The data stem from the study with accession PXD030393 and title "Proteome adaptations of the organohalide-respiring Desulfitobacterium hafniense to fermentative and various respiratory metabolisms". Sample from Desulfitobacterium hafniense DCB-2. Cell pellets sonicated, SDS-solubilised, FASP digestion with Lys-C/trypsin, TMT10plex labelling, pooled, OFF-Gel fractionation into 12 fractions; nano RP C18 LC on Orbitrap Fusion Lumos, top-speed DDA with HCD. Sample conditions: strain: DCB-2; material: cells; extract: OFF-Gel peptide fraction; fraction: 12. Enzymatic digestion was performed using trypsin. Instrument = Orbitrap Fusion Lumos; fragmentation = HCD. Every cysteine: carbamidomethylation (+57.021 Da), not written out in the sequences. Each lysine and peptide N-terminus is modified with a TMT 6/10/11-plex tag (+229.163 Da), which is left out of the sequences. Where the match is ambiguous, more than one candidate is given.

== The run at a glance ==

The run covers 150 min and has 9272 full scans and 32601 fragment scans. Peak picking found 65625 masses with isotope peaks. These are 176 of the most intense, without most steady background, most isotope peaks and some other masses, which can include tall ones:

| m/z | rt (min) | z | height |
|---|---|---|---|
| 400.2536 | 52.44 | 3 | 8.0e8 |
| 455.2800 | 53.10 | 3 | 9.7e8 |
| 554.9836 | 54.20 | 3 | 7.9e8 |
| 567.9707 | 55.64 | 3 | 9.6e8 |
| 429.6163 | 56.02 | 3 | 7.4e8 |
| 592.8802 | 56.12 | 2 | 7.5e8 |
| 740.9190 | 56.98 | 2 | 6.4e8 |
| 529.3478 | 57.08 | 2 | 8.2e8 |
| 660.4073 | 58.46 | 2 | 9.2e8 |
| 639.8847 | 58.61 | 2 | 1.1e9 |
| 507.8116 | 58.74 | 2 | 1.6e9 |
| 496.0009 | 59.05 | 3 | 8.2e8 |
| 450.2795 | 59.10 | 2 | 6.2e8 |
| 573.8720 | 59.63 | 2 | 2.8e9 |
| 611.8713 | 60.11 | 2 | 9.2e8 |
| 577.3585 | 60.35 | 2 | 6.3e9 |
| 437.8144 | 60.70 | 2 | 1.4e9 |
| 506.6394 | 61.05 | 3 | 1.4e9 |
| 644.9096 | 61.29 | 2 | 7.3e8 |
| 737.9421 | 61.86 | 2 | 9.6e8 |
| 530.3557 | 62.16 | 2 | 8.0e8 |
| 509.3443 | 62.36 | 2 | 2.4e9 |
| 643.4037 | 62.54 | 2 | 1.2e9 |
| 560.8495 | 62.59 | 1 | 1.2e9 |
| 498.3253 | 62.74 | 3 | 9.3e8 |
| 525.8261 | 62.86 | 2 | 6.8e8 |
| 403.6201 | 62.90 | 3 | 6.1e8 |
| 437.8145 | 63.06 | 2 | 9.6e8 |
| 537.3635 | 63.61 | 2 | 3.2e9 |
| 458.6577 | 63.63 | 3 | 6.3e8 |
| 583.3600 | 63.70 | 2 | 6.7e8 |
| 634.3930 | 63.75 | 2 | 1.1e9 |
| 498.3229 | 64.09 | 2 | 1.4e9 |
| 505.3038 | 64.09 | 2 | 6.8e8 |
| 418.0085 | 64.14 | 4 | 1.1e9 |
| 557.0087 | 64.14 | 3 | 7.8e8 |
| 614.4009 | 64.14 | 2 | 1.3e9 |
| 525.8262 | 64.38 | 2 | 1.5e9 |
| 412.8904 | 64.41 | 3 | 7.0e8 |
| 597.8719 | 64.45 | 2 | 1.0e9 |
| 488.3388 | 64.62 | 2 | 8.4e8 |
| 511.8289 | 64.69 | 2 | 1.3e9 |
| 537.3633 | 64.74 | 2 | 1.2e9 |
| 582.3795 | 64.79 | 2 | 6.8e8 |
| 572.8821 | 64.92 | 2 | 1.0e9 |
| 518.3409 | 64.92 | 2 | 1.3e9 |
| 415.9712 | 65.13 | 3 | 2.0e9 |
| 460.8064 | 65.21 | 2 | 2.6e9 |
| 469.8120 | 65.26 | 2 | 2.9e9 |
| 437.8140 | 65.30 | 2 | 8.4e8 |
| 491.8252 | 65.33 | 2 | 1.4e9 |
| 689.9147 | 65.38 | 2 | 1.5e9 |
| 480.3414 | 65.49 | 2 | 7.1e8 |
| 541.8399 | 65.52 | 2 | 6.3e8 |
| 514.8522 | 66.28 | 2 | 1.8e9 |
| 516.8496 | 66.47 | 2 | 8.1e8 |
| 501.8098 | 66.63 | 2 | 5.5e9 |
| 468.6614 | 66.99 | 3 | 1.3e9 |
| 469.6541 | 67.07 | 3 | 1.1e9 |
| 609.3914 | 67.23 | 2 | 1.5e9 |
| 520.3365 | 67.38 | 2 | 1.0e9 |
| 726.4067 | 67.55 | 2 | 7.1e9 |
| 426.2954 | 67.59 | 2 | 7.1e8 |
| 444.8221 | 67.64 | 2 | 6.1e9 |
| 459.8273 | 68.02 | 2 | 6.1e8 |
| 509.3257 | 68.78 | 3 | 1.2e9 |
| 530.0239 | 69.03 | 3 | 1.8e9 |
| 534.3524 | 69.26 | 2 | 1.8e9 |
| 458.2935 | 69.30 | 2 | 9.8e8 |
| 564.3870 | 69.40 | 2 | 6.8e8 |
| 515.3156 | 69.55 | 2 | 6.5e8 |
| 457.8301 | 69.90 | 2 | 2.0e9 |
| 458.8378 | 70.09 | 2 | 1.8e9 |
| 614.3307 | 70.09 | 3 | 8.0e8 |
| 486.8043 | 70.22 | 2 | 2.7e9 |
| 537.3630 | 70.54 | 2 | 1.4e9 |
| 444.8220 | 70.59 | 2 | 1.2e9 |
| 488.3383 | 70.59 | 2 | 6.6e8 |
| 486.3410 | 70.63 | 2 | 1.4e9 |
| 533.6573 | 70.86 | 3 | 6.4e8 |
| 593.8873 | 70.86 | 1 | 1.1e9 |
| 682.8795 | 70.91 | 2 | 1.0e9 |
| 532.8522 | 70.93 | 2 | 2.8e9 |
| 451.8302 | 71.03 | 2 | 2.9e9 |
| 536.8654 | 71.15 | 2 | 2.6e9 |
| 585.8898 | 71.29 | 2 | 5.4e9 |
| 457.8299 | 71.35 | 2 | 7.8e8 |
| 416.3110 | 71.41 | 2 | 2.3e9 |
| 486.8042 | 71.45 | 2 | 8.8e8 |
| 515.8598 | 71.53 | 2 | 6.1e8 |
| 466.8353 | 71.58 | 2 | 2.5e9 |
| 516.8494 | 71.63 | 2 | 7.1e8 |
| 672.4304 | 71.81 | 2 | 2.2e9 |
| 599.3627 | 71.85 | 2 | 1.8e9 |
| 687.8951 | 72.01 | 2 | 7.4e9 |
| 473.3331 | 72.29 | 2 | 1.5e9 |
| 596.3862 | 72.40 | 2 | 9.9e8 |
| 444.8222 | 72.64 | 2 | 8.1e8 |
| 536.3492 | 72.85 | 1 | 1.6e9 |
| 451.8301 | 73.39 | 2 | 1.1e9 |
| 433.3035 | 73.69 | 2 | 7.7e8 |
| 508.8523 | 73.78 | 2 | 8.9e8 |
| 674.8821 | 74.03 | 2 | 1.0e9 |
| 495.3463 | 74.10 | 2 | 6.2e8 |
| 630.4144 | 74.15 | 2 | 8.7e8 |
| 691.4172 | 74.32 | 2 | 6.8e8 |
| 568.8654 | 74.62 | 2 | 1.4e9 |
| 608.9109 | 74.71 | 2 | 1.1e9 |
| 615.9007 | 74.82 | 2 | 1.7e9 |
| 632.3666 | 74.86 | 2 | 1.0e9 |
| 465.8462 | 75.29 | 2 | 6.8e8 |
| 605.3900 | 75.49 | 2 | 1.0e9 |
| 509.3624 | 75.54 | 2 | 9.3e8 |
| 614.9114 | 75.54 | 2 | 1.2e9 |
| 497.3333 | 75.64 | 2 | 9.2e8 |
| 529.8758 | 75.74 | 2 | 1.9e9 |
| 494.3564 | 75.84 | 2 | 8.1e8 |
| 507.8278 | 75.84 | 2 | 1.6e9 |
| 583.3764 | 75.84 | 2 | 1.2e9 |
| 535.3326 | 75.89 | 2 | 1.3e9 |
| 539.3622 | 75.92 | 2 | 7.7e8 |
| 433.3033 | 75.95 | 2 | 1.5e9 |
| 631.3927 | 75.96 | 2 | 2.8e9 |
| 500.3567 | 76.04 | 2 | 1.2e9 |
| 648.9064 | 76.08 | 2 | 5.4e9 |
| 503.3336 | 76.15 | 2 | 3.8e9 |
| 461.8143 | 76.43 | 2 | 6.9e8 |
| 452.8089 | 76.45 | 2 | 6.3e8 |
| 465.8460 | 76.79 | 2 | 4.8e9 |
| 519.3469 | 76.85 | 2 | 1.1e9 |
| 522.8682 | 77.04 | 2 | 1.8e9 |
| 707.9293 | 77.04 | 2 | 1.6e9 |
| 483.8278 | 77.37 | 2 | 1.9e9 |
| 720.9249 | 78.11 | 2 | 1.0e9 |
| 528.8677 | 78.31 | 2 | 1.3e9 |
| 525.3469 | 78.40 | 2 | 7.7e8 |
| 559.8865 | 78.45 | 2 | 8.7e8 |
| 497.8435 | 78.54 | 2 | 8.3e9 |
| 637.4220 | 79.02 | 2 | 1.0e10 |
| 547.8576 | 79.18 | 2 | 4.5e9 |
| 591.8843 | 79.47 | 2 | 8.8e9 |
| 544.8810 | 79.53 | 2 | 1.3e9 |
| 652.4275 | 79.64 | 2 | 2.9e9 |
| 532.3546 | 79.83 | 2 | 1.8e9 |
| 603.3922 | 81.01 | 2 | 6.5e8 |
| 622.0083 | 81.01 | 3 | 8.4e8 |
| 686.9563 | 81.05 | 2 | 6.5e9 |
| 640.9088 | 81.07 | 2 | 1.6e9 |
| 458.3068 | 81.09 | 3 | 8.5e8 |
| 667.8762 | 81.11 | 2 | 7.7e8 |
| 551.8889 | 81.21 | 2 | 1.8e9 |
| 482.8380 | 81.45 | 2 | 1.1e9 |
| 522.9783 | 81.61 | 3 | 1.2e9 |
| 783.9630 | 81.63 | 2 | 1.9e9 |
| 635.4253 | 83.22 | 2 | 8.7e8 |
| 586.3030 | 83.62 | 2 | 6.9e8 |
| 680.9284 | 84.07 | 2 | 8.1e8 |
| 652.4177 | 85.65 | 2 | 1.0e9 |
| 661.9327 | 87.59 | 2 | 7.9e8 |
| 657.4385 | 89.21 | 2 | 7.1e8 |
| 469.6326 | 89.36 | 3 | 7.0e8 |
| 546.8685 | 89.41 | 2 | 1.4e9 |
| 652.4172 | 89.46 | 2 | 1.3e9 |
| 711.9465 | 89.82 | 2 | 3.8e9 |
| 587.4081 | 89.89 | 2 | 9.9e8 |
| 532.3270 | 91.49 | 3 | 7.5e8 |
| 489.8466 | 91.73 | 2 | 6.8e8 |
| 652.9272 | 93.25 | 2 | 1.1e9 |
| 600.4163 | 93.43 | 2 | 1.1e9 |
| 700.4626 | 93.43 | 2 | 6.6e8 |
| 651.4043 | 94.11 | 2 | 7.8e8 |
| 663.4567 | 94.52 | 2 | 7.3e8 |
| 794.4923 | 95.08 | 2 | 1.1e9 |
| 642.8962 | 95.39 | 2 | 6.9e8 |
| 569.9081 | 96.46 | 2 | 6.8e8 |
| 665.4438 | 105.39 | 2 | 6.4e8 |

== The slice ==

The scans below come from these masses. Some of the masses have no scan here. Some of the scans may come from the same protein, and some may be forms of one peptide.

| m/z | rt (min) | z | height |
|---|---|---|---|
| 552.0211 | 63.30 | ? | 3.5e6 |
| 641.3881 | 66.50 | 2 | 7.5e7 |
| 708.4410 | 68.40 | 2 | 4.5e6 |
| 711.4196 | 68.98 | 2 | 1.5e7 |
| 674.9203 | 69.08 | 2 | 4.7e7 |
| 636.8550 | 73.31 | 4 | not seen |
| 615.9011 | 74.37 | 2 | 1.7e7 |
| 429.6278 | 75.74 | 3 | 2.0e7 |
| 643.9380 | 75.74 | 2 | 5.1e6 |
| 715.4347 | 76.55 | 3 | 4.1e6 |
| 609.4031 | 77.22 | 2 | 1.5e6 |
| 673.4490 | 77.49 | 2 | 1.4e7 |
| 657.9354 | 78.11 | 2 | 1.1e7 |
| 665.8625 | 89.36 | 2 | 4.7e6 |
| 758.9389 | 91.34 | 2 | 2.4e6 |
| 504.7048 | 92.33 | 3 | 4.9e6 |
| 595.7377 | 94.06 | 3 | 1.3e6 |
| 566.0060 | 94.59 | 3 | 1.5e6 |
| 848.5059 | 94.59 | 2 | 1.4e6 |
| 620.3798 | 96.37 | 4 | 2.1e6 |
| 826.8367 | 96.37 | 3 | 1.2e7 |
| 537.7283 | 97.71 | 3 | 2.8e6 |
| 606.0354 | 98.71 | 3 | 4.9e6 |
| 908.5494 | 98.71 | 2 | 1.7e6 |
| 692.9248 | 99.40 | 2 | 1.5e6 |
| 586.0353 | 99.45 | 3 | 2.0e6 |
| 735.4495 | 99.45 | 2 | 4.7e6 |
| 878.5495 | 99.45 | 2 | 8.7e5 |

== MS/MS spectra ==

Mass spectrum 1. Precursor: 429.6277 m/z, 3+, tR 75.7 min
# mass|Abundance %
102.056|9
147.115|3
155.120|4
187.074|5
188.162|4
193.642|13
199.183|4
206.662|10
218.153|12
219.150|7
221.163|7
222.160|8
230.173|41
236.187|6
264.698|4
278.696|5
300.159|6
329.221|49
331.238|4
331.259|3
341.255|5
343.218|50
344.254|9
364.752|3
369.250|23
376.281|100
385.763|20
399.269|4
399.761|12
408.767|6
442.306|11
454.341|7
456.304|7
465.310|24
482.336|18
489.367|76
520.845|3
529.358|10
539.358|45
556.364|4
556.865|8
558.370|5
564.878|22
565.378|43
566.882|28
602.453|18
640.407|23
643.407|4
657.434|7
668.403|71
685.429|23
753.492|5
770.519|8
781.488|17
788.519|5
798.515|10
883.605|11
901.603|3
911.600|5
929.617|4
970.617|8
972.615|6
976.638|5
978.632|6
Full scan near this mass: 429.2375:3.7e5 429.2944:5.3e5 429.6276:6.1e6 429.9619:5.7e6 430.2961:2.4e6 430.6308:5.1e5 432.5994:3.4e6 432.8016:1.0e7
Marked peaks: 376.28 y1 +K | 489.37 y2 +L | 602.45 y3 +L | 788.52 y5 +GE | 901.60 y6 +L | 193.64 b1 2+ +R | 278.70 b3 2+ +LG | 685.43 b4 +E | 343.22 b4 2+ | 798.52 b5 +L | 399.76 b5 2+ | 911.60 b6 +L | 456.30 b6 2+ | 482.34 b2-NH3 | 539.36 b3-NH3 | 668.40 b4-NH3 | 781.49 b5-NH3 | 657.43 a4 | 770.52 a5 | 883.61 a6 | 187.07 GE internal | 300.16 LGE internal | 102.06 immonium E | 230.17 cleaved tag
Call: RLGELLK
Chance of being right: 0.99
Protein: Phosphoglycerate kinase (pgk, B8FXW2)

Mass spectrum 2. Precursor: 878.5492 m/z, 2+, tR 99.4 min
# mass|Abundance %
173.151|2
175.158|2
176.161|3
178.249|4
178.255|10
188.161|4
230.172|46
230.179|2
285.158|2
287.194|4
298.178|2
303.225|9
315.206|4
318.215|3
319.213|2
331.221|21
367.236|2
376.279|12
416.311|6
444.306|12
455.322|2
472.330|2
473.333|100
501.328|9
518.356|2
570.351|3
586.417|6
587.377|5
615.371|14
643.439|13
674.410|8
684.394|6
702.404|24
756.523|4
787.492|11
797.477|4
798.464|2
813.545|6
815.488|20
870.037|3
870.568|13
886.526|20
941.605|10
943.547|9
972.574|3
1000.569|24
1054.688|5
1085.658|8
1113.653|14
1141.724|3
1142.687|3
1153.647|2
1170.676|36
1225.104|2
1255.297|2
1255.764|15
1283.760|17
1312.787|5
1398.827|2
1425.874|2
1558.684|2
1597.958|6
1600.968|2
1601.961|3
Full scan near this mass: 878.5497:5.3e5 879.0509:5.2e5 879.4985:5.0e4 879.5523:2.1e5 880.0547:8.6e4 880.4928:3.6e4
Marked peaks: 376.28 y1 +K | 473.33 y2 +P | 586.42 y3 +L | 643.44 y4 +G | 756.52 y5 +L | 813.55 y6 +G | 870.57 y7 +G | 941.61 y8 +A | 1054.69 y9 +L | 1141.72 y10 +S | 1255.76 y11 +N | 1312.79 y12 +G | 1425.87 y13 +L | 331.22 b1 +T | 444.31 b2 +L | 501.33 b3 +G | 615.37 b4 +N | 702.40 b5 +S | 815.49 b6 +L | 886.53 b7 +A | 943.55 b8 +G | 1000.57 b9 +G | 1113.65 b10 +L | 1170.68 b11 +G | 1283.76 b12 +L | 455.32 y2-H2O | 684.39 b5-H2O | 797.48 b6-H2O | 798.46 b6-NH3 | 1153.65 b11-NH3 | 303.23 a1 | 416.31 a2 | 587.38 a4 | 674.41 a5 | 787.49 a6 | 972.57 a9 | 1085.66 a10 | 1142.69 a11 | 870.04 prec-NH3 2+ | 285.16 LGN internal | 230.17 cleaved tag
Call: TLGNSLAGGLGLPK
Chance of being right: 0.99
Protein: Ribosomal RNA small subunit methyltransferase A (rsmA, B8FY38)

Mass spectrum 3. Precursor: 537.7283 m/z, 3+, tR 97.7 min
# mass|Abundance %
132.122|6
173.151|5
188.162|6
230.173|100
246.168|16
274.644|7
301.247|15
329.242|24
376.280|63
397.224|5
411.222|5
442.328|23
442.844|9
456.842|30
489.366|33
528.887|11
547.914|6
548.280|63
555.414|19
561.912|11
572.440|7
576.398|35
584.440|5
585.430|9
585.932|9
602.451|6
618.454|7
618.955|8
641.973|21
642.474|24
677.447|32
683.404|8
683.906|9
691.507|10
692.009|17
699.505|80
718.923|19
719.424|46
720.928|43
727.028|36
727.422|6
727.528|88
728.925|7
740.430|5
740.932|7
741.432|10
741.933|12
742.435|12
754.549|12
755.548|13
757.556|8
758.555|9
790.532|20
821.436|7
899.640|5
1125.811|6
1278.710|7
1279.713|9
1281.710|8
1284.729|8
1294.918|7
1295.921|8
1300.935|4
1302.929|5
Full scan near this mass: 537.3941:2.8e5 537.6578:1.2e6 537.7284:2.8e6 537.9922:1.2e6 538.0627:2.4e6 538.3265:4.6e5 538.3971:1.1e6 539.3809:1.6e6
Marked peaks: 376.28 y1 +K | 489.37 y2 +I | 602.45 y3 +L | 699.51 y4 +P | 528.89 y5 2+ +K | 585.43 y6 2+ +L | 641.97 y7 2+ +L | 329.24 b1 +V | 442.33 b2 +L | 555.41 b3 +L | 456.84 b4 2+ +K | 561.91 b6 2+ +PL | 618.45 b7 2+ +I | 584.44 y3-H2O | 301.25 a1 | 230.17 cleaved tag | 585.93 y6 2+ isotope | 618.96 b7 2+ isotope | 642.47 y7 2+ isotope
Call: VLLKPLIK
Chance of being right: 0.99
Protein: Metallophosphoesterase (Dhaf_3102, B8G064)

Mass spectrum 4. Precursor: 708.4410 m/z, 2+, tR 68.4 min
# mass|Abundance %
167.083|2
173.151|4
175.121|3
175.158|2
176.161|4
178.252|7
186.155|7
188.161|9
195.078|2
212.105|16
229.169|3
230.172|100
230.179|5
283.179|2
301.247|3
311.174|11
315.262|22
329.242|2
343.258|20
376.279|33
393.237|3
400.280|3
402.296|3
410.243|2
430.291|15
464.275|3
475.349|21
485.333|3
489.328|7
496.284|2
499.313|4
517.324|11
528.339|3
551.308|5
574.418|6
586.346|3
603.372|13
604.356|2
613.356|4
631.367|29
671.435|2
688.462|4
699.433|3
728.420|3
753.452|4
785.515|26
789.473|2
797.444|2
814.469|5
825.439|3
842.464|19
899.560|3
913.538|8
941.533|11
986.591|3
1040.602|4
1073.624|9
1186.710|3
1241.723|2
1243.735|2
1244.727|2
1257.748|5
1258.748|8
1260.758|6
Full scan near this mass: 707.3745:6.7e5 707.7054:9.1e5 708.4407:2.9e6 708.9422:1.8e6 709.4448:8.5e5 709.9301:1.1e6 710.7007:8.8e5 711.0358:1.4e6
Marked peaks: 376.28 y1 +K | 475.35 y2 +V | 574.42 y3 +V | 688.46 y4 +N | 785.52 y5 +P | 899.56 y6 +N | 986.59 y7 +S | 1073.62 y8 +S | 343.26 b1 +I | 430.29 b2 +S | 517.32 b3 +S | 631.37 b4 +N | 728.42 b5 +P | 842.46 b6 +N | 941.53 b7 +V | 1040.60 b8 +V | 671.44 y4-NH3 | 499.31 b3-H2O | 613.36 b4-H2O | 825.44 b6-NH3 | 315.26 a1 | 402.30 a2 | 489.33 a3 | 603.37 a4 | 814.47 a6 | 913.54 a7 | 699.43 prec-H2O 2+ | 212.11 NP internal | 311.17 PNV internal | 410.24 PNVV internal | 230.17 cleaved tag
Call: ISSNPNVVK
Chance of being right: 0.99
Protein: Ig domain protein group 2 domain protein (Dhaf_4476, B8FWI0)

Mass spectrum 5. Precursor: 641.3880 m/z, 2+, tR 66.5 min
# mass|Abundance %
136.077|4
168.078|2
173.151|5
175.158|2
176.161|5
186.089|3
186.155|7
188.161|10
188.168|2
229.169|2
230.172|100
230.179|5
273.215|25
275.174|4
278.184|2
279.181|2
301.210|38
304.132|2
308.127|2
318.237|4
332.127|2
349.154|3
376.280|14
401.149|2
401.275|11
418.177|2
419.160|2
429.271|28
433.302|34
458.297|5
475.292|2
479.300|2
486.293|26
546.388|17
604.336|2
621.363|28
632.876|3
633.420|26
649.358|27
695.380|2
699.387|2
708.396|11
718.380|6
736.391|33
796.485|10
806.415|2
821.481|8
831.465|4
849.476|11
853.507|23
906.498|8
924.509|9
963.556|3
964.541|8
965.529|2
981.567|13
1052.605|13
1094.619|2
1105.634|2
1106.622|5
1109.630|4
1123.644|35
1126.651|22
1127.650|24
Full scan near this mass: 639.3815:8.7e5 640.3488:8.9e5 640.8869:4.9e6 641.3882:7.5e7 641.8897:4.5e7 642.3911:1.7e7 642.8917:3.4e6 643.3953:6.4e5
Marked peaks: 376.28 y1 +K | 433.30 y2 +G | 546.39 y3 +L | 633.42 y4 +S | 796.49 y5 +Y | 853.51 y6 +G | 981.57 y7 +Q | 301.21 b1 +A | 429.27 b2 +Q | 486.29 b3 +G | 649.36 b4 +Y | 736.39 b5 +S | 849.48 b6 +L | 906.50 b7 +G | 963.56 y7-H2O | 964.54 y7-NH3 | 718.38 b5-H2O | 831.47 b6-H2O | 273.22 a1 | 401.28 a2 | 458.30 a3 | 621.36 a4 | 708.40 a5 | 821.48 a6 | 632.88 prec-NH3 2+ | 186.09 QG internal | 308.13 GYS internal | 349.15 QGY internal | 136.08 immonium Y | 230.17 cleaved tag
Call: AQGYSLGK
Chance of being right: 0.99
Protein: Phosphoglycerate kinase (pgk, B8FXW2)

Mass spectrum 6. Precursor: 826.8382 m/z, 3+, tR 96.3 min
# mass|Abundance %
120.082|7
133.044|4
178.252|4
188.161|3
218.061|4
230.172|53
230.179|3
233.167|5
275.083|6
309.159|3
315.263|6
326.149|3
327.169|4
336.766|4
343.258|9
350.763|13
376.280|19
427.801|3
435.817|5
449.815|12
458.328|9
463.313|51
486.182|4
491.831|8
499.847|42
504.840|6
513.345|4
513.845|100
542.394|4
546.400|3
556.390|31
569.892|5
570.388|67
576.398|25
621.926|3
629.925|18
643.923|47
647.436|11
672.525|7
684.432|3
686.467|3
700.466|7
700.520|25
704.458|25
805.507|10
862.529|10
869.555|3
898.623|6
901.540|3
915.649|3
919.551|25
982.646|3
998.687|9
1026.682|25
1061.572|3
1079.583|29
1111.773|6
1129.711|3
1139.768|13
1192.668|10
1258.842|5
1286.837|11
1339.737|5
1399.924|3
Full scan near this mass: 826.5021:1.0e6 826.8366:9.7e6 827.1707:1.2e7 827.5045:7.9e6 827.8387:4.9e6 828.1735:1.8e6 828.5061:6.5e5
Marked peaks: 376.28 y1 +K | 463.31 y2 +S | 576.40 y3 +I | 647.44 y4 +A | 704.46 y5 +G | 805.51 y6 +T | 862.53 y7 +G | 919.55 y8 +G | 1079.58 y9 +C | 1192.67 y10 +I | 1339.74 y11 +F | 343.26 b1 +L | 700.52 b2 +K | 350.76 b2 2+ | 898.62 b4 +PT | 449.82 b4 2+ | 1026.68 b5 +Q | 513.85 b5 2+ | 1139.77 b6 +I | 570.39 b6 2+ | 1286.84 b7 +F | 643.92 b7 2+ | 1399.92 b8 +I | 700.47 b8 2+ | 901.54 y8-H2O | 1061.57 y9-H2O | 504.84 b5-H2O 2+ | 315.26 a1 | 672.53 a2 | 998.69 a5 | 1111.77 a6 | 1258.84 a7 | 218.06 CG internal | 275.08 CGG internal | 309.16 PTQ-H2O internal | 327.17 PTQ internal | 684.43 KPTQ internal | 120.08 immonium F | 133.04 immonium C(cam) | 230.17 cleaved tag
Call: LKPTQIFICGGTGAISK
Chance of being right: 0.99
Protein: Ig domain protein group 2 domain protein (Dhaf_4476, B8FWI0)

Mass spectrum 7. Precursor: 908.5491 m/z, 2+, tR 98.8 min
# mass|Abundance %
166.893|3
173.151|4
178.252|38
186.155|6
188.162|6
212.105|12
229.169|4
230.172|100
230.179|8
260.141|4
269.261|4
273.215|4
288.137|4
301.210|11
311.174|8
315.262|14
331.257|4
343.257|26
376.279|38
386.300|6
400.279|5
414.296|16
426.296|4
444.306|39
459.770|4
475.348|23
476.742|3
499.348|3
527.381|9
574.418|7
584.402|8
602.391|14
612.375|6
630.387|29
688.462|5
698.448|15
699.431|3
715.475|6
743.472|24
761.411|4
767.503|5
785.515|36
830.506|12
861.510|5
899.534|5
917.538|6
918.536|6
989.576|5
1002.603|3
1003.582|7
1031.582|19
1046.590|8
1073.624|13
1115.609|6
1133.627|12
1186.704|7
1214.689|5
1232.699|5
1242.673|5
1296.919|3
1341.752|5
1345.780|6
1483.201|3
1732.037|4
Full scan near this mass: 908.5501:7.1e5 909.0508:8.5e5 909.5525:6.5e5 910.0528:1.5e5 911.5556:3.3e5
Relative to scan 4, this peptide measures about 400.22 Da heavier. The peaks in common include scan 4's b1, y1, y2, y3, y4, y5 and y8. Shifted by that mass: scan 4's b2 to 830.51 (b5 here), b3 to 917.54 (b6 here), b4 to 1031.58 (b7 here), b6 to 1242.67 (b9 here), b7 to 1341.75 (b10 here).
Marked peaks: 376.28 y1 +K | 475.35 y2 +V | 574.42 y3 +V | 688.46 y4 +N | 785.52 y5 +P | 1073.62 y8 +SSN | 1186.70 y9 +I | 343.26 b1 +L | 444.31 b2 +T | 630.39 b3 +W | 743.47 b4 +I | 830.51 b5 +S | 917.54 b6 +S | 1031.58 b7 +N | 1242.67 b9 +PN | 1341.75 b10 +V | 426.30 b2-H2O | 612.38 b3-H2O | 315.26 a1 | 602.39 a3 | 715.48 a4 | 1003.58 a7 | 1214.69 a9 | 212.11 NP internal | 260.14 TW-CO internal | 288.14 TW internal | 311.17 PNV internal | 230.17 cleaved tag | 918.54 b6 isotope
Call: LTWISSNPNVVK
Chance of being right: 0.99
Protein: Ig domain protein group 2 domain protein (Dhaf_4476, B8FWI0)

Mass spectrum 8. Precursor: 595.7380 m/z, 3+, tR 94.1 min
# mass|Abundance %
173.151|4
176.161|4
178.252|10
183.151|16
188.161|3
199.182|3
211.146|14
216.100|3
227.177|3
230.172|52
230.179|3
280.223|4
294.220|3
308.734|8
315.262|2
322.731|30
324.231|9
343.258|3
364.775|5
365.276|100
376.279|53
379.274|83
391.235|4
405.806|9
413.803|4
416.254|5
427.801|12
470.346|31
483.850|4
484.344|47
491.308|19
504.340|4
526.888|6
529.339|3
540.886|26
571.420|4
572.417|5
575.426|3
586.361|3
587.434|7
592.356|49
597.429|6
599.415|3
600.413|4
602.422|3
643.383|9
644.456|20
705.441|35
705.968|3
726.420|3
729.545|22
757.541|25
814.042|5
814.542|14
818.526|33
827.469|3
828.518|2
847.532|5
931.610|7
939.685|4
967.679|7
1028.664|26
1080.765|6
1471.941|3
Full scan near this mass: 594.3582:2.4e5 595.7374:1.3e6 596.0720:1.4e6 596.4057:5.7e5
Marked peaks: 376.28 y1 +K | 491.31 y2 +D | 592.36 y3 +T | 705.44 y4 +L | 818.53 y5 +L | 931.61 y6 +I | 1028.66 y7 +P | 587.43 b1 +K | 294.22 b1 2+ | 644.46 b2 +G | 322.73 b2 2+ | 757.54 b3 +I | 379.27 b3 2+ | 427.80 b4 2+ +P | 967.68 b5 +I | 484.34 b5 2+ | 1080.77 b6 +L | 540.89 b6 2+ | 597.43 b7 2+ +L | 729.55 a3 | 939.69 a5 | 183.15 IP-CO internal | 199.18 IL-CO internal | 211.15 IP internal | 227.18 IL internal | 324.23 IPI internal | 230.17 cleaved tag
Call: KGIPILLTDK
Chance of being right: 0.99
Protein: Ig domain protein group 2 domain protein (Dhaf_4476, B8FWI0)

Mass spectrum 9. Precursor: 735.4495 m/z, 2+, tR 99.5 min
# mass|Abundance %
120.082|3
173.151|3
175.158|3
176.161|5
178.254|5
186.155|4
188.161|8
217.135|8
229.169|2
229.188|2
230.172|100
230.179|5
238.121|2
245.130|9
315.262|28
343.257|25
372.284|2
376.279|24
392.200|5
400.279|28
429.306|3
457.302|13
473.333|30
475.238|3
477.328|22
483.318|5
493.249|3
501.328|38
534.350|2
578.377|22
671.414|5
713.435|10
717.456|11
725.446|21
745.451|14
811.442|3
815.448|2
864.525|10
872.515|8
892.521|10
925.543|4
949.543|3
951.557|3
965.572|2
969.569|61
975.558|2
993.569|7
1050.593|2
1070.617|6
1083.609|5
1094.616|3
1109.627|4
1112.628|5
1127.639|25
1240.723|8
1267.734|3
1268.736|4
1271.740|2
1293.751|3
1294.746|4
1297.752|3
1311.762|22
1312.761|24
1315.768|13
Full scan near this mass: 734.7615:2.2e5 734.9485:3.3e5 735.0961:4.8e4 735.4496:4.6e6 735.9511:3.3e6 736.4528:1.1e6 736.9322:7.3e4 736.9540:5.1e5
Marked peaks: 376.28 y1 +K | 477.33 y2 +T | 578.38 y3 +T | 725.45 y4 +F | 872.52 y5 +F | 969.57 y6 +P | 1070.62 y7 +T | 1127.64 y8 +G | 343.26 b1 +L | 400.28 b2 +G | 501.33 b3 +T | 745.45 b5 +PF | 892.52 b6 +F | 993.57 b7 +T | 1094.62 b8 +T | 951.56 y6-H2O | 1109.63 y8-H2O | 483.32 b3-H2O | 975.56 b7-H2O | 315.26 a1 | 372.28 a2 | 473.33 a3 | 717.46 a5 | 864.53 a6 | 965.57 a7 | 217.14 PF-CO internal | 245.13 PF internal | 392.20 PFF internal | 493.25 TPFF internal | 120.08 immonium F | 230.17 cleaved tag
Call: LGTPFFTTK
Chance of being right: 0.50
Other contenders: IGTPFFTTK (0.50)
The sequence fits with Ile and with Leu.
Protein: histidine kinase (Dhaf_0916, B8FY92)

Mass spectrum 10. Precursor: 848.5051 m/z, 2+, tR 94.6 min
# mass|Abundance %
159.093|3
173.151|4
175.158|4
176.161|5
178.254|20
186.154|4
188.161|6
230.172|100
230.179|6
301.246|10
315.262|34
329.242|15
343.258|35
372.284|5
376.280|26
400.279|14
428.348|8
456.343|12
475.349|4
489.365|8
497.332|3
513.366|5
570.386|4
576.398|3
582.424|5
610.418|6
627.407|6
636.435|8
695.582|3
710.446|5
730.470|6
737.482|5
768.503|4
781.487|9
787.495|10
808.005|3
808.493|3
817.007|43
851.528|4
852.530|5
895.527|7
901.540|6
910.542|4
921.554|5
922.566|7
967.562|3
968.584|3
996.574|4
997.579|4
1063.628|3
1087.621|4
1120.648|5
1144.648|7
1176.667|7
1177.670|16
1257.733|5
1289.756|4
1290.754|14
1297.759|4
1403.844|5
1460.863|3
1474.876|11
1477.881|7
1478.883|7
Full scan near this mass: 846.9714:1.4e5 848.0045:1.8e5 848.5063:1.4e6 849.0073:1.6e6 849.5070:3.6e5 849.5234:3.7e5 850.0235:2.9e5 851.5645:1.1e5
Marked peaks: 376.28 y1 +K | 489.37 y2 +L | 636.44 y3 +F | 737.48 y4 +T | 851.53 y5 +N | 922.57 y6 +A | 343.26 b1 +I | 456.34 b2 +I | 513.37 b3 +G | 570.39 b4 +G | 627.41 b5 +G | 1176.67 y10-CH4SO | 1289.76 y11-CH4SO | 710.45 b6-CH4SO | 781.49 b7-CH4SO | 895.53 b8-CH4SO | 996.57 b9-CH4SO | 315.26 a1 | 428.35 a2 | 230.17 cleaved tag | 997.58 b9-CH4SO isotope
Call: IIGGGM[Oxidation]ANTFLK
Chance of being right: 0.99
Protein: Phosphoglycerate kinase (pgk, B8FXW2)

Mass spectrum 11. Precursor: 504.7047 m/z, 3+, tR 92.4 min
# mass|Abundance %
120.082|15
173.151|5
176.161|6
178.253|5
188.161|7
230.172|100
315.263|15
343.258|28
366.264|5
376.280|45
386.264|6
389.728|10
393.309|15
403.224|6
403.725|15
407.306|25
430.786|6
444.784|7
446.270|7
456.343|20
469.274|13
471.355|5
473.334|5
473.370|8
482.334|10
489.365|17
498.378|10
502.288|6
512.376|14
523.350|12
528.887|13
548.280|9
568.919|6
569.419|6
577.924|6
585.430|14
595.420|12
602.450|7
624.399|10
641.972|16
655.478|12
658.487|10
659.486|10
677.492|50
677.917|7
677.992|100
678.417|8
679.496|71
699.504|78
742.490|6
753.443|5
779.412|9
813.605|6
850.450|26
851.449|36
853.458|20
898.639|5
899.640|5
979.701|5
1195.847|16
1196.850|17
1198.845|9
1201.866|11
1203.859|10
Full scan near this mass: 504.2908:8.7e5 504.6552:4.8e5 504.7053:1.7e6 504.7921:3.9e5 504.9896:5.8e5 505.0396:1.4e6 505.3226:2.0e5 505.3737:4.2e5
Against scan 3, this peptide measures about 99.07 Da lighter. The peaks in common include that scan's y1, y2, y3, y4, y5 2+ and y6 2+. Moved by the same mass, divided by the ion's charge: that scan's b2 to 343.26 (b1 here), b3 to 456.34 (b2 here), b4 2+ to 407.31 (b3 2+ here), b6 2+ to 512.38 (b5 2+ here), b7 2+ to 568.92 (b6 2+ here).
Marked peaks: 376.28 y1 +K | 489.37 y2 +I | 602.45 y3 +L | 699.50 y4 +P | 528.89 y5 2+ +K | 585.43 y6 2+ +L | 343.26 b1 +L | 456.34 b2 +L | 813.61 b3 +K | 407.31 b3 2+ | 512.38 b5 2+ +PL | 568.92 b6 2+ +I | 471.36 y2-H2O | 315.26 a1 | 230.17 cleaved tag | 569.42 b6 2+ isotope
Call: LLKPLIK
Chance of being right: 0.99
Protein: Metallophosphoesterase (Dhaf_3102, B8G064)

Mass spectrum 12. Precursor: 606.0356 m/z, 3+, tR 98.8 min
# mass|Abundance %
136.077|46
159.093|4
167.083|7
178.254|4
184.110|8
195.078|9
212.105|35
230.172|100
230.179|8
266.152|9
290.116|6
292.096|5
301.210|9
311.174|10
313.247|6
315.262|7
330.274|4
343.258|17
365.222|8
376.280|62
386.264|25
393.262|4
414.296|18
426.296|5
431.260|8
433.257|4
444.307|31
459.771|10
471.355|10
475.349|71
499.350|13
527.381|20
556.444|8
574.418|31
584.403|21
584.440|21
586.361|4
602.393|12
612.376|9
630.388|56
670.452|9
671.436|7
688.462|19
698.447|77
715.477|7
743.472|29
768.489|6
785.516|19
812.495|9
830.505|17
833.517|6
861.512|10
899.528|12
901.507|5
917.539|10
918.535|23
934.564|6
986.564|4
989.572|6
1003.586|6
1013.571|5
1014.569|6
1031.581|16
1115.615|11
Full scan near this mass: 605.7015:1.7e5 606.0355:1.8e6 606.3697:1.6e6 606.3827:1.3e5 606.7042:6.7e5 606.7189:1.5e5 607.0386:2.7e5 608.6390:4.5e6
The same neutral mass as scan 7, in a different charge state and at about the same time. The peaks in common include scan 7's b5, b6, b7, y1, y2, y3, y4 and y5.
Marked peaks: 376.28 y1 +K | 475.35 y2 +V | 574.42 y3 +V | 688.46 y4 +N | 785.52 y5 +P | 393.26 y5 2+ | 343.26 b1 +L | 444.31 b2 +T | 630.39 b3 +W | 743.47 b4 +I | 830.51 b5 +S | 917.54 b6 +S | 1031.58 b7 +N | 670.45 y4-H2O | 671.44 y4-NH3 | 768.49 y5-NH3 | 426.30 b2-H2O | 612.38 b3-H2O | 812.50 b5-H2O | 899.53 b6-H2O | 1013.57 b7-H2O | 315.26 a1 | 602.39 a3 | 715.48 a4 | 1003.59 a7 | 184.11 NP-CO internal | 212.11 NP internal | 311.17 PNV internal | 159.09 immonium W | 230.17 cleaved tag | 1014.57 b7-H2O isotope
Call: LTWISSNPNVVK
Chance of being right: 0.99
Protein: Ig domain protein group 2 domain protein (Dhaf_4476, B8FWI0)

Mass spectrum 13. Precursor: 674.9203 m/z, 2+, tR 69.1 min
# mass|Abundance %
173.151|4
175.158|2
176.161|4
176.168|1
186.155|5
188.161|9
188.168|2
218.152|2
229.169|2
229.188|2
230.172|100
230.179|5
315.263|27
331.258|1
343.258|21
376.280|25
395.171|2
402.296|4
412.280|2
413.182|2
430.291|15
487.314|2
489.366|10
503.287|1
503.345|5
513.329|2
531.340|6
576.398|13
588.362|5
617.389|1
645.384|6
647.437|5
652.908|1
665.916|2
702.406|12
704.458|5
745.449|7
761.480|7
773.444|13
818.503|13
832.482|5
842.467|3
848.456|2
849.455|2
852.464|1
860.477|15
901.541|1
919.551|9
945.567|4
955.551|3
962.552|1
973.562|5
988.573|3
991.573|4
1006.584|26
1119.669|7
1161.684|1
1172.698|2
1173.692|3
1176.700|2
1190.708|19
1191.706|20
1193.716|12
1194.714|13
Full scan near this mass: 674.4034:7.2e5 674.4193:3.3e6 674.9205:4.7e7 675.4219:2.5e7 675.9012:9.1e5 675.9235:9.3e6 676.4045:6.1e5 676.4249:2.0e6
Marked peaks: 376.28 y1 +K | 489.37 y2 +L | 576.40 y3 +S | 647.44 y4 +A | 704.46 y5 +G | 761.48 y6 +G | 818.50 y7 +G | 919.55 y8 +T | 1006.58 y9 +S | 343.26 b1 +I | 430.29 b2 +S | 531.34 b3 +T | 588.36 b4 +G | 645.38 b5 +G | 702.41 b6 +G | 773.44 b7 +A | 860.48 b8 +S | 973.56 b9 +L | 901.54 y8-H2O | 988.57 y9-H2O | 412.28 b2-H2O | 513.33 b3-H2O | 842.47 b8-H2O | 955.55 b9-H2O | 315.26 a1 | 402.30 a2 | 503.35 a3 | 617.39 a5 | 745.45 a7 | 832.48 a8 | 945.57 a9 | 665.92 prec-H2O 2+ | 230.17 cleaved tag
Call: ISTGGGASLK
Chance of being right: 0.99
Protein: Phosphoglycerate kinase (pgk, B8FXW2)

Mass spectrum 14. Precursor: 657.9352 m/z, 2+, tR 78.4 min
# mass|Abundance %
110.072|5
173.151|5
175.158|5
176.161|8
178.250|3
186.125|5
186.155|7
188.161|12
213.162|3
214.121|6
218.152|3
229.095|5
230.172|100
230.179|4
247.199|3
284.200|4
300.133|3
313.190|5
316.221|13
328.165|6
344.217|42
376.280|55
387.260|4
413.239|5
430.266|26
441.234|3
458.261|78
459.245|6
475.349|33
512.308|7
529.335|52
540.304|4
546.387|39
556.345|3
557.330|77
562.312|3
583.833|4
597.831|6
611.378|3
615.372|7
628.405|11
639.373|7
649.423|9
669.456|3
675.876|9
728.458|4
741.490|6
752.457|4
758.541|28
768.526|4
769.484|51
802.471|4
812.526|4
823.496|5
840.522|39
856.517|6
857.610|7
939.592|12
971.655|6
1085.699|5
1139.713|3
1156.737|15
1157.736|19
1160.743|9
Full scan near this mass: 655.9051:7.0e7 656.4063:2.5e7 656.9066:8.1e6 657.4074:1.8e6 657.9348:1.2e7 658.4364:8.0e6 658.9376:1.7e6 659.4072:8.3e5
Marked peaks: 376.28 y1 +K | 475.35 y2 +V | 546.39 y3 +A | 758.54 y5 +VL | 857.61 y6 +V | 971.66 y7 +N | 344.22 b1 +N | 458.26 b2 +N | 557.33 b3 +V | 769.48 b5 +VL | 840.52 b6 +A | 939.59 b7 +V | 441.23 b2-NH3 | 540.30 b3-NH3 | 639.37 b4-NH3 | 752.46 b5-NH3 | 823.50 b6-NH3 | 316.22 a1 | 430.27 a2 | 529.34 a3 | 741.49 a5 | 812.53 a6 | 649.42 prec-NH3 2+ | 186.13 NV-CO internal | 213.16 VL internal | 214.12 NV internal | 284.20 VLA internal | 313.19 NVV internal | 230.17 cleaved tag
Call: NNVVLAVK
Chance of being right: 0.99
Protein: histidine kinase (Dhaf_0916, B8FY92)

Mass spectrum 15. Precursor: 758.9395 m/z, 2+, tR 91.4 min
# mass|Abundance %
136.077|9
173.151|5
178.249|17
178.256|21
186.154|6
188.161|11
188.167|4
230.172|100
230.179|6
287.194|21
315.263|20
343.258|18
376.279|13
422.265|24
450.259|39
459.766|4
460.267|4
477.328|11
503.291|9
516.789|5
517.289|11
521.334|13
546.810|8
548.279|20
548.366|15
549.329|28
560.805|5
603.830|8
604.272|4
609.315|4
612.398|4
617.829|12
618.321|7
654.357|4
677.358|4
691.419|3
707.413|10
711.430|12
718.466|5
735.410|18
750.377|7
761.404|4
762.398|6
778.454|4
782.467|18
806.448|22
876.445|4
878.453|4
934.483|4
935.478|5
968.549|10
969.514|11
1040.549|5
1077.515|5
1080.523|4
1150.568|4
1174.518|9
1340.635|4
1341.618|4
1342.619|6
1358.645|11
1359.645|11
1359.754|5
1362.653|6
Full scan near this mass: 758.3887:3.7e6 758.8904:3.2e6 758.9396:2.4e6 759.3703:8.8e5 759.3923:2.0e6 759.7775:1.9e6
Marked peaks: 376.28 y1 +K | 477.33 y2 +T | 548.37 y3 +A | 711.43 y4 +Y | 782.47 y5 +A | 968.55 y6 +W | 287.19 b1 +G | 450.26 b2 +Y | 549.33 b3 +V | 735.41 b4 +W | 806.45 b5 +A | 969.51 b6 +Y | 1040.55 b7 +A | 422.27 a2 | 521.33 a3 | 707.41 a4 | 778.45 a5 | 136.08 immonium Y | 230.17 cleaved tag
Call: GYVWAYATK
Chance of being right: 0.99
Protein: histidine kinase (Dhaf_0916, B8FY92)

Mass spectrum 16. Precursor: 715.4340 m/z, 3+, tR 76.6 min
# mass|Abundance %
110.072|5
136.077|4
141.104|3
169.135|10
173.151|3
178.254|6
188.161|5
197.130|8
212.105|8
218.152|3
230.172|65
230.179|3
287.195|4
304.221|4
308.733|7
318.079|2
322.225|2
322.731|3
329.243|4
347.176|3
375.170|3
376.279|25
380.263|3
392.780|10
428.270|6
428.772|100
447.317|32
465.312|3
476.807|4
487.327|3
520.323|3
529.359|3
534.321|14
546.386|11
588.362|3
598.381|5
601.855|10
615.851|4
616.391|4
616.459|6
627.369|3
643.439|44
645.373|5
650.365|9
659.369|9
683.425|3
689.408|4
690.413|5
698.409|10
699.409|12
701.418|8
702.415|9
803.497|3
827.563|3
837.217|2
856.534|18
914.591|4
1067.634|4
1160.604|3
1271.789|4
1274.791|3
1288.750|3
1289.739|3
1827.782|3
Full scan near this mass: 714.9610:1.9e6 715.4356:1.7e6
Marked peaks: 376.28 y1 +K | 447.32 y2 +A | 546.39 y3 +V | 643.44 y4 +P | 322.23 y4 2+ | 827.56 y6 +LA | 914.59 y7 +S | 1288.75 y10 +PNY | 287.20 b1 +G | 322.73 b2 2+ +K | 856.53 b4 +PD | 428.77 b4 2+ | 1067.63 b6 +PN | 534.32 b6 2+ | 615.85 b7 2+ +Y | 659.37 b8 2+ +S | 529.36 y3-NH3 | 650.37 b8-H2O 2+ | 616.46 a2 | 169.14 PV-CO internal | 197.13 PV internal | 212.11 PN internal | 375.17 PNY internal | 136.08 immonium Y | 230.17 cleaved tag
Call: GKPDPNYSLAPVAK
Chance of being right: 0.99
Protein: Phosphoglycerate kinase (pgk, B8FXW2)

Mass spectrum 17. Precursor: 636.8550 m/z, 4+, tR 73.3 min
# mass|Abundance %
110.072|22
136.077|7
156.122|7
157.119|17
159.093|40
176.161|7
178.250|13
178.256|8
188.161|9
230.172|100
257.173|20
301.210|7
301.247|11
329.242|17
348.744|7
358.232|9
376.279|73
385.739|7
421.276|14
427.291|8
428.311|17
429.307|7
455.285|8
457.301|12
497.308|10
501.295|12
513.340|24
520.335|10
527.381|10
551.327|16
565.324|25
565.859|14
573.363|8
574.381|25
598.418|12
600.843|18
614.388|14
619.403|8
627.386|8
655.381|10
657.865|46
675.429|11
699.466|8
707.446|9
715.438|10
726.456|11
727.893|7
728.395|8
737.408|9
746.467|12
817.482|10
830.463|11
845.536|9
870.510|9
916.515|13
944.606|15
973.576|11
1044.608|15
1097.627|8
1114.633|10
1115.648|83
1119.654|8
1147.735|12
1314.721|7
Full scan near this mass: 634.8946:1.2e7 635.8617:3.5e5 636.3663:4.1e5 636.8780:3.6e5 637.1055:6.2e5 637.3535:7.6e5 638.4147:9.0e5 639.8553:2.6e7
Marked peaks: 376.28 y1 +K | 513.34 y2 +H | 257.17 y2 2+ | 614.39 y3 +T | 715.44 y4 +T | 830.46 y5 +D | 501.30 b6 2+ | 565.32 b7 2+ +Q | 600.84 b8 2+ +A | 1314.72 b9 +N | 657.87 b9 2+ | 497.31 b2-NH3 | 707.45 b4-NH3 | 870.51 b5-NH3 | 110.07 immonium H | 136.08 immonium Y | 159.09 immonium W | 230.17 cleaved tag
Call: RQPIYNQANWTIDTTHK
Chance of being right: 0.99
Protein: Shikimate kinase (aroK, B8FQ91)

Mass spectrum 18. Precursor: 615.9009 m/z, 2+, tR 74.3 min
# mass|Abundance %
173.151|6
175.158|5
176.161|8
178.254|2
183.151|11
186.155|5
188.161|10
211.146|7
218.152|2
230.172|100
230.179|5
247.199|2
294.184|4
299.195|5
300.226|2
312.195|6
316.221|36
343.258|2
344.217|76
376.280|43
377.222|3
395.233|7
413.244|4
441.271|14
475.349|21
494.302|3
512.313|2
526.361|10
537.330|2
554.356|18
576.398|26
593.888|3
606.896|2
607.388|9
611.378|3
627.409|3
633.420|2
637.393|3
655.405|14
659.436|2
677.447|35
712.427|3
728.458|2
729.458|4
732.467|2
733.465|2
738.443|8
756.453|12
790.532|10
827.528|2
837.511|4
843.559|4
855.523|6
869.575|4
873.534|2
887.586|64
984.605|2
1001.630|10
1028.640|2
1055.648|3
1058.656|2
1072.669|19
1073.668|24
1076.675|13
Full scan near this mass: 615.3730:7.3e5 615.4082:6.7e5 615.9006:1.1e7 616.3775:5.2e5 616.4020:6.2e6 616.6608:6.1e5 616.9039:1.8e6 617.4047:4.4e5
Marked peaks: 376.28 y1 +K | 475.35 y2 +V | 576.40 y3 +T | 677.45 y4 +T | 790.53 y5 +L | 887.59 y6 +P | 344.22 b1 +N | 441.27 b2 +P | 554.36 b3 +L | 655.41 b4 +T | 756.45 b5 +T | 855.52 b6 +V | 659.44 y4-H2O | 869.58 y6-H2O | 537.33 b3-NH3 | 637.39 b4-H2O | 738.44 b5-H2O | 837.51 b6-H2O | 316.22 a1 | 526.36 a3 | 627.41 a4 | 728.46 a5 | 827.53 a6 | 606.90 prec-H2O 2+ | 607.39 prec-NH3 2+ | 183.15 PL-CO internal | 211.15 PL internal | 294.18 PLT-H2O internal | 312.20 PLT internal | 413.24 PLTT internal | 512.31 PLTTV internal | 230.17 cleaved tag
Call: NPLTTVK
Chance of being right: 0.99
Protein: histidine kinase (Dhaf_0916, B8FY92)

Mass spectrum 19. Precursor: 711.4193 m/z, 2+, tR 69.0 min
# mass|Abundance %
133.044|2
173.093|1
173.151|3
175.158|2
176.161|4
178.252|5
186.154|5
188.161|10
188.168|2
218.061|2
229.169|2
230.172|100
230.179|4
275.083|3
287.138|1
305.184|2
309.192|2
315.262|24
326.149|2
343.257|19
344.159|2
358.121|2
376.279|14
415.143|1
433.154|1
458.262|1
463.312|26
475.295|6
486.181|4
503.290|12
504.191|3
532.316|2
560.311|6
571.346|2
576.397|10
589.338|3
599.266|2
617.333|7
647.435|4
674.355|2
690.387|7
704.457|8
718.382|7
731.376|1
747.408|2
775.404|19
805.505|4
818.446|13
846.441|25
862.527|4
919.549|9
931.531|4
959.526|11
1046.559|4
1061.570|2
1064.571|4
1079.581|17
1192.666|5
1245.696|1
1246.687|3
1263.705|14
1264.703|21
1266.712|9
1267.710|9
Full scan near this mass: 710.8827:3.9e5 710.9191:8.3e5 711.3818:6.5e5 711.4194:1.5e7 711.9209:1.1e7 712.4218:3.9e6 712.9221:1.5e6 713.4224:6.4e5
Against scan 6, the neutral mass is about 1056.67 Da lighter. Shared peaks include that scan's y2, y3, y4, y5, y6, y7, y8 and y9.
Marked peaks: 376.28 y1 +K | 463.31 y2 +S | 576.40 y3 +I | 647.44 y4 +A | 704.46 y5 +G | 805.51 y6 +T | 862.53 y7 +G | 919.55 y8 +G | 1079.58 y9 +C | 343.26 b1 +I | 503.29 b2 +C | 560.31 b3 +G | 617.33 b4 +G | 718.38 b5 +T | 775.40 b6 +G | 846.44 b7 +A | 959.53 b8 +I | 1046.56 b9 +S | 1061.57 y9-H2O | 315.26 a1 | 475.30 a2 | 532.32 a3 | 589.34 a4 | 690.39 a5 | 747.41 a6 | 818.45 a7 | 931.53 a8 | 218.06 CG internal | 275.08 CGG internal | 287.14 GTGA internal | 133.04 immonium C(cam) | 230.17 cleaved tag
Call: ICGGTGAISK
Chance of being right: 0.99
Protein: Ig domain protein group 2 domain protein (Dhaf_4476, B8FWI0)

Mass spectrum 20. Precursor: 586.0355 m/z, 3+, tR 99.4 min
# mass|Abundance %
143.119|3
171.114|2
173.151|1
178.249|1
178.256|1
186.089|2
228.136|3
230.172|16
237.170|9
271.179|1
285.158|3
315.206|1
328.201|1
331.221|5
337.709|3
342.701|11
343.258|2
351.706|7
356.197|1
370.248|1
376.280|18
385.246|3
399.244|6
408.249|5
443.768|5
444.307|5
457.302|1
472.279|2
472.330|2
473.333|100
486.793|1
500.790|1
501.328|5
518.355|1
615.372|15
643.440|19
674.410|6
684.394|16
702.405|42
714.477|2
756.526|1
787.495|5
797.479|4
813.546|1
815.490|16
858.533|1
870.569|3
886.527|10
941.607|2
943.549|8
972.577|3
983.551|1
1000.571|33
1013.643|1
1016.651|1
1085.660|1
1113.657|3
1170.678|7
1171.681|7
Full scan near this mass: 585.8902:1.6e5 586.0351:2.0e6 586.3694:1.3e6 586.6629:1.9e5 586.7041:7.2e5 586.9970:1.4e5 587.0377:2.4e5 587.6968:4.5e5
The same neutral mass as scan 2, at another charge and at about the same time. Recurring here: that scan's b11, y1, y2, y4, y5, y6, y7 and y8.
Marked peaks: 376.28 y1 +K | 473.33 y2 +P | 237.17 y2 2+ | 643.44 y4 +GL | 756.53 y5 +L | 813.55 y6 +G | 870.57 y7 +G | 941.61 y8 +A | 331.22 b1 +T | 444.31 b2 +L | 501.33 b3 +G | 615.37 b4 +N | 702.41 b5 +S | 815.49 b6 +L | 886.53 b7 +A | 943.55 b8 +G | 1000.57 b9 +G | 1113.66 b10 +L | 1170.68 b11 +G | 684.39 b5-H2O | 797.48 b6-H2O | 983.55 b9-NH3 | 674.41 a5 | 787.50 a6 | 858.53 a7 | 972.58 a9 | 1085.66 a10 | 143.12 LG-CO internal | 171.11 LG internal | 186.09 AGG internal | 228.14 GGL internal | 285.16 LGN internal | 230.17 cleaved tag | 1171.68 b11 isotope
Call: TLGNSLAGGLGLPK
Chance of being right: 0.99
Protein: Ribosomal RNA small subunit methyltransferase A (rsmA, B8FY38)

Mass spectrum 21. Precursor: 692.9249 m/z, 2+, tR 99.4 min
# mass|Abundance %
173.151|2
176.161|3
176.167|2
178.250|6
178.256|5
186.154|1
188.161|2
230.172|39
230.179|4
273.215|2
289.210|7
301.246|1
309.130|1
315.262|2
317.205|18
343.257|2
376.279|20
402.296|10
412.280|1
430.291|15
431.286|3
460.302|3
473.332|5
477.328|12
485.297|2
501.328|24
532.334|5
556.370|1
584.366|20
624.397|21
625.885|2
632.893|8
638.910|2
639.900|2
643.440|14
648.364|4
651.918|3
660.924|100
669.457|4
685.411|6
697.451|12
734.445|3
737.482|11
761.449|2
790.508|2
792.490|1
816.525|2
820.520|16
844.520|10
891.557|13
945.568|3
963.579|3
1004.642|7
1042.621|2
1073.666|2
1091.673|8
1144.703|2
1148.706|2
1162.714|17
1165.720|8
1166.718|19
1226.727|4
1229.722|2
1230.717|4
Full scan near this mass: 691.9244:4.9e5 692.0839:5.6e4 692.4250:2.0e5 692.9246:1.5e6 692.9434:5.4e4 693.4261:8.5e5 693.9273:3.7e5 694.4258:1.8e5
Marked peaks: 376.28 y1 +K | 477.33 y2 +T | 624.40 y3 +F | 737.48 y4 +I | 317.21 b1 +S | 430.29 b2 +L | 501.33 b3 +A | 648.36 b4 +M[Oxidation] | 761.45 b5 +I | 460.30 y2-NH3 | 820.52 y5-CH4SO | 891.56 y6-CH4SO | 1004.64 y7-CH4SO | 412.28 b2-H2O | 584.37 b4-CH4SO | 697.45 b5-CH4SO | 844.52 b6-CH4SO | 945.57 b7-CH4SO | 289.21 a1 | 402.30 a2 | 473.33 a3 | 660.92 prec-CH4SO 2+ | 230.17 cleaved tag
Call: SLAM[Oxidation]IFTK
Chance of being right: 0.99
Protein: Ornithine carbamoyltransferase (Dhaf_0794, B8FWX1)

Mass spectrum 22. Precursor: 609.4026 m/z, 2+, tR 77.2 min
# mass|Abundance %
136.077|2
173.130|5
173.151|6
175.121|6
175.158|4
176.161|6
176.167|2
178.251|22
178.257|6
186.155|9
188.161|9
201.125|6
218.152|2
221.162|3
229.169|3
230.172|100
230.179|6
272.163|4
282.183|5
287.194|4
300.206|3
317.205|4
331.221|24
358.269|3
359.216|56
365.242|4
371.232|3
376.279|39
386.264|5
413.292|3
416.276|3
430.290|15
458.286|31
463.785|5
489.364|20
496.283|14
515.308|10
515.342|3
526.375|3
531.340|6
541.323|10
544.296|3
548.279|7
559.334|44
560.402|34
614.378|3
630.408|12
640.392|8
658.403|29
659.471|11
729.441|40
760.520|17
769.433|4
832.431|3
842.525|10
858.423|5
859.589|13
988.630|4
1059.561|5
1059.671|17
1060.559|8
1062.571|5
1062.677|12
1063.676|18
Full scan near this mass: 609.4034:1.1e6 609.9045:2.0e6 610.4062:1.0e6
Marked peaks: 376.28 y1 +K | 489.36 y2 +L | 560.40 y3 +A | 659.47 y4 +V | 760.52 y5 +T | 859.59 y6 +V | 359.22 b1 +E | 458.29 b2 +V | 559.33 b3 +T | 658.40 b4 +V | 729.44 b5 +A | 842.53 b6 +L | 358.27 y1-H2O | 541.32 b3-H2O | 640.39 b4-H2O | 331.22 a1 | 531.34 a3 | 630.41 a4 | 173.13 VT-CO internal | 201.13 VT internal | 272.16 TVA internal | 371.23 VTVA internal | 230.17 cleaved tag
Call: EVTVALK
Chance of being right: 0.99
Protein: Transport permease protein (Dhaf_1743, B8FPX5)

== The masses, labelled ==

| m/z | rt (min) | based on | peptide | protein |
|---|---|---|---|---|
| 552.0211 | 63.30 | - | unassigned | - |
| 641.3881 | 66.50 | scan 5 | AQGYSLGK | pgk |
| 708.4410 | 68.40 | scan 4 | ISSNPNVVK | Ig domain protein group 2 domain protein (B8FWI0) |
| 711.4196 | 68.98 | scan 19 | ICGGTGAISK | Ig domain protein group 2 domain protein (B8FWI0) |
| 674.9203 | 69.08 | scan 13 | ISTGGGASLK | pgk |
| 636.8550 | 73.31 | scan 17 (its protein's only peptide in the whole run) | RQPIYNQANWTIDTTHK | aroK (rests on one peptide) |
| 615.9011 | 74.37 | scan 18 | NPLTTVK | histidine kinase (B8FY92) |
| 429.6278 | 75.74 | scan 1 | RLGELLK | pgk |
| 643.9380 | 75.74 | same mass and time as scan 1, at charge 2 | RLGELLK | pgk |
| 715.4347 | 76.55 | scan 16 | GKPDPNYSLAPVAK | pgk |
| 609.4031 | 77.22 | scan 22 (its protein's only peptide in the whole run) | EVTVALK | Transport permease protein (B8FPX5) (rests on one peptide) |
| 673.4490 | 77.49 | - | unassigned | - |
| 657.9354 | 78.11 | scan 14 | NNVVLAVK | histidine kinase (B8FY92) |
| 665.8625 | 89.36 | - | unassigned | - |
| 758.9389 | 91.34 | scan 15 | GYVWAYATK | histidine kinase (B8FY92) |
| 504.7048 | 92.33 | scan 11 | LLKPLIK | Metallophosphoesterase (B8G064) |
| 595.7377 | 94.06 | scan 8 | KGIPILLTDK | Ig domain protein group 2 domain protein (B8FWI0) |
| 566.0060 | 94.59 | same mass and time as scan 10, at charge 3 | IIGGGM[Oxidation]ANTFLK | pgk |
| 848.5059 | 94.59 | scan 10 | IIGGGM[Oxidation]ANTFLK | pgk |
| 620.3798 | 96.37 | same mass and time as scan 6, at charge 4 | LKPTQIFICGGTGAISK | Ig domain protein group 2 domain protein (B8FWI0) |
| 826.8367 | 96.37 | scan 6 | LKPTQIFICGGTGAISK | Ig domain protein group 2 domain protein (B8FWI0) |
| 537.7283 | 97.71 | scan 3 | VLLKPLIK | Metallophosphoesterase (B8G064) |
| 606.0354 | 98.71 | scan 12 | LTWISSNPNVVK | Ig domain protein group 2 domain protein (B8FWI0) |
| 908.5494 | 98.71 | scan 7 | LTWISSNPNVVK | Ig domain protein group 2 domain protein (B8FWI0) |
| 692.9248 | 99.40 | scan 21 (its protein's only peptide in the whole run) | SLAM[Oxidation]IFTK | Ornithine carbamoyltransferase (B8FWX1) (rests on one peptide) |
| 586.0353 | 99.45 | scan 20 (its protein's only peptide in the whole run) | TLGNSLAGGLGLPK | rsmA (rests on one peptide) |
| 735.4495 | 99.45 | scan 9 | LGTPFFTTK (I or L uncertain) | histidine kinase (B8FY92) |
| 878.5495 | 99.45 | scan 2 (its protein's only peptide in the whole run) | TLGNSLAGGLGLPK | rsmA (rests on one peptide) |

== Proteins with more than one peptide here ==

- Scans 1, 5, 10, 13 and 16: 5 peptides of Phosphoglycerate kinase (pgk, B8FXW2). These scans cover residues 67-87, 218-237 and 370-379 of its 395 residues.
- Scans 3 and 11: 2 peptides of Metallophosphoesterase (Dhaf_3102, B8G064). These scans cover residues 20-27 of its 259 residues.
- Scans 4, 6, 7, 8, 12 and 19: 5 peptides of Ig domain protein group 2 domain protein (Dhaf_4476, B8FWI0). These scans cover residues 65-76, 347-363 and 423-432 of its 570 residues.
- Scans 9, 14, 15 and 18: 4 peptides of histidine kinase (Dhaf_0916, B8FY92). These scans cover residues 158-166, 391-397, 518-525 and 539-547 of its 599 residues.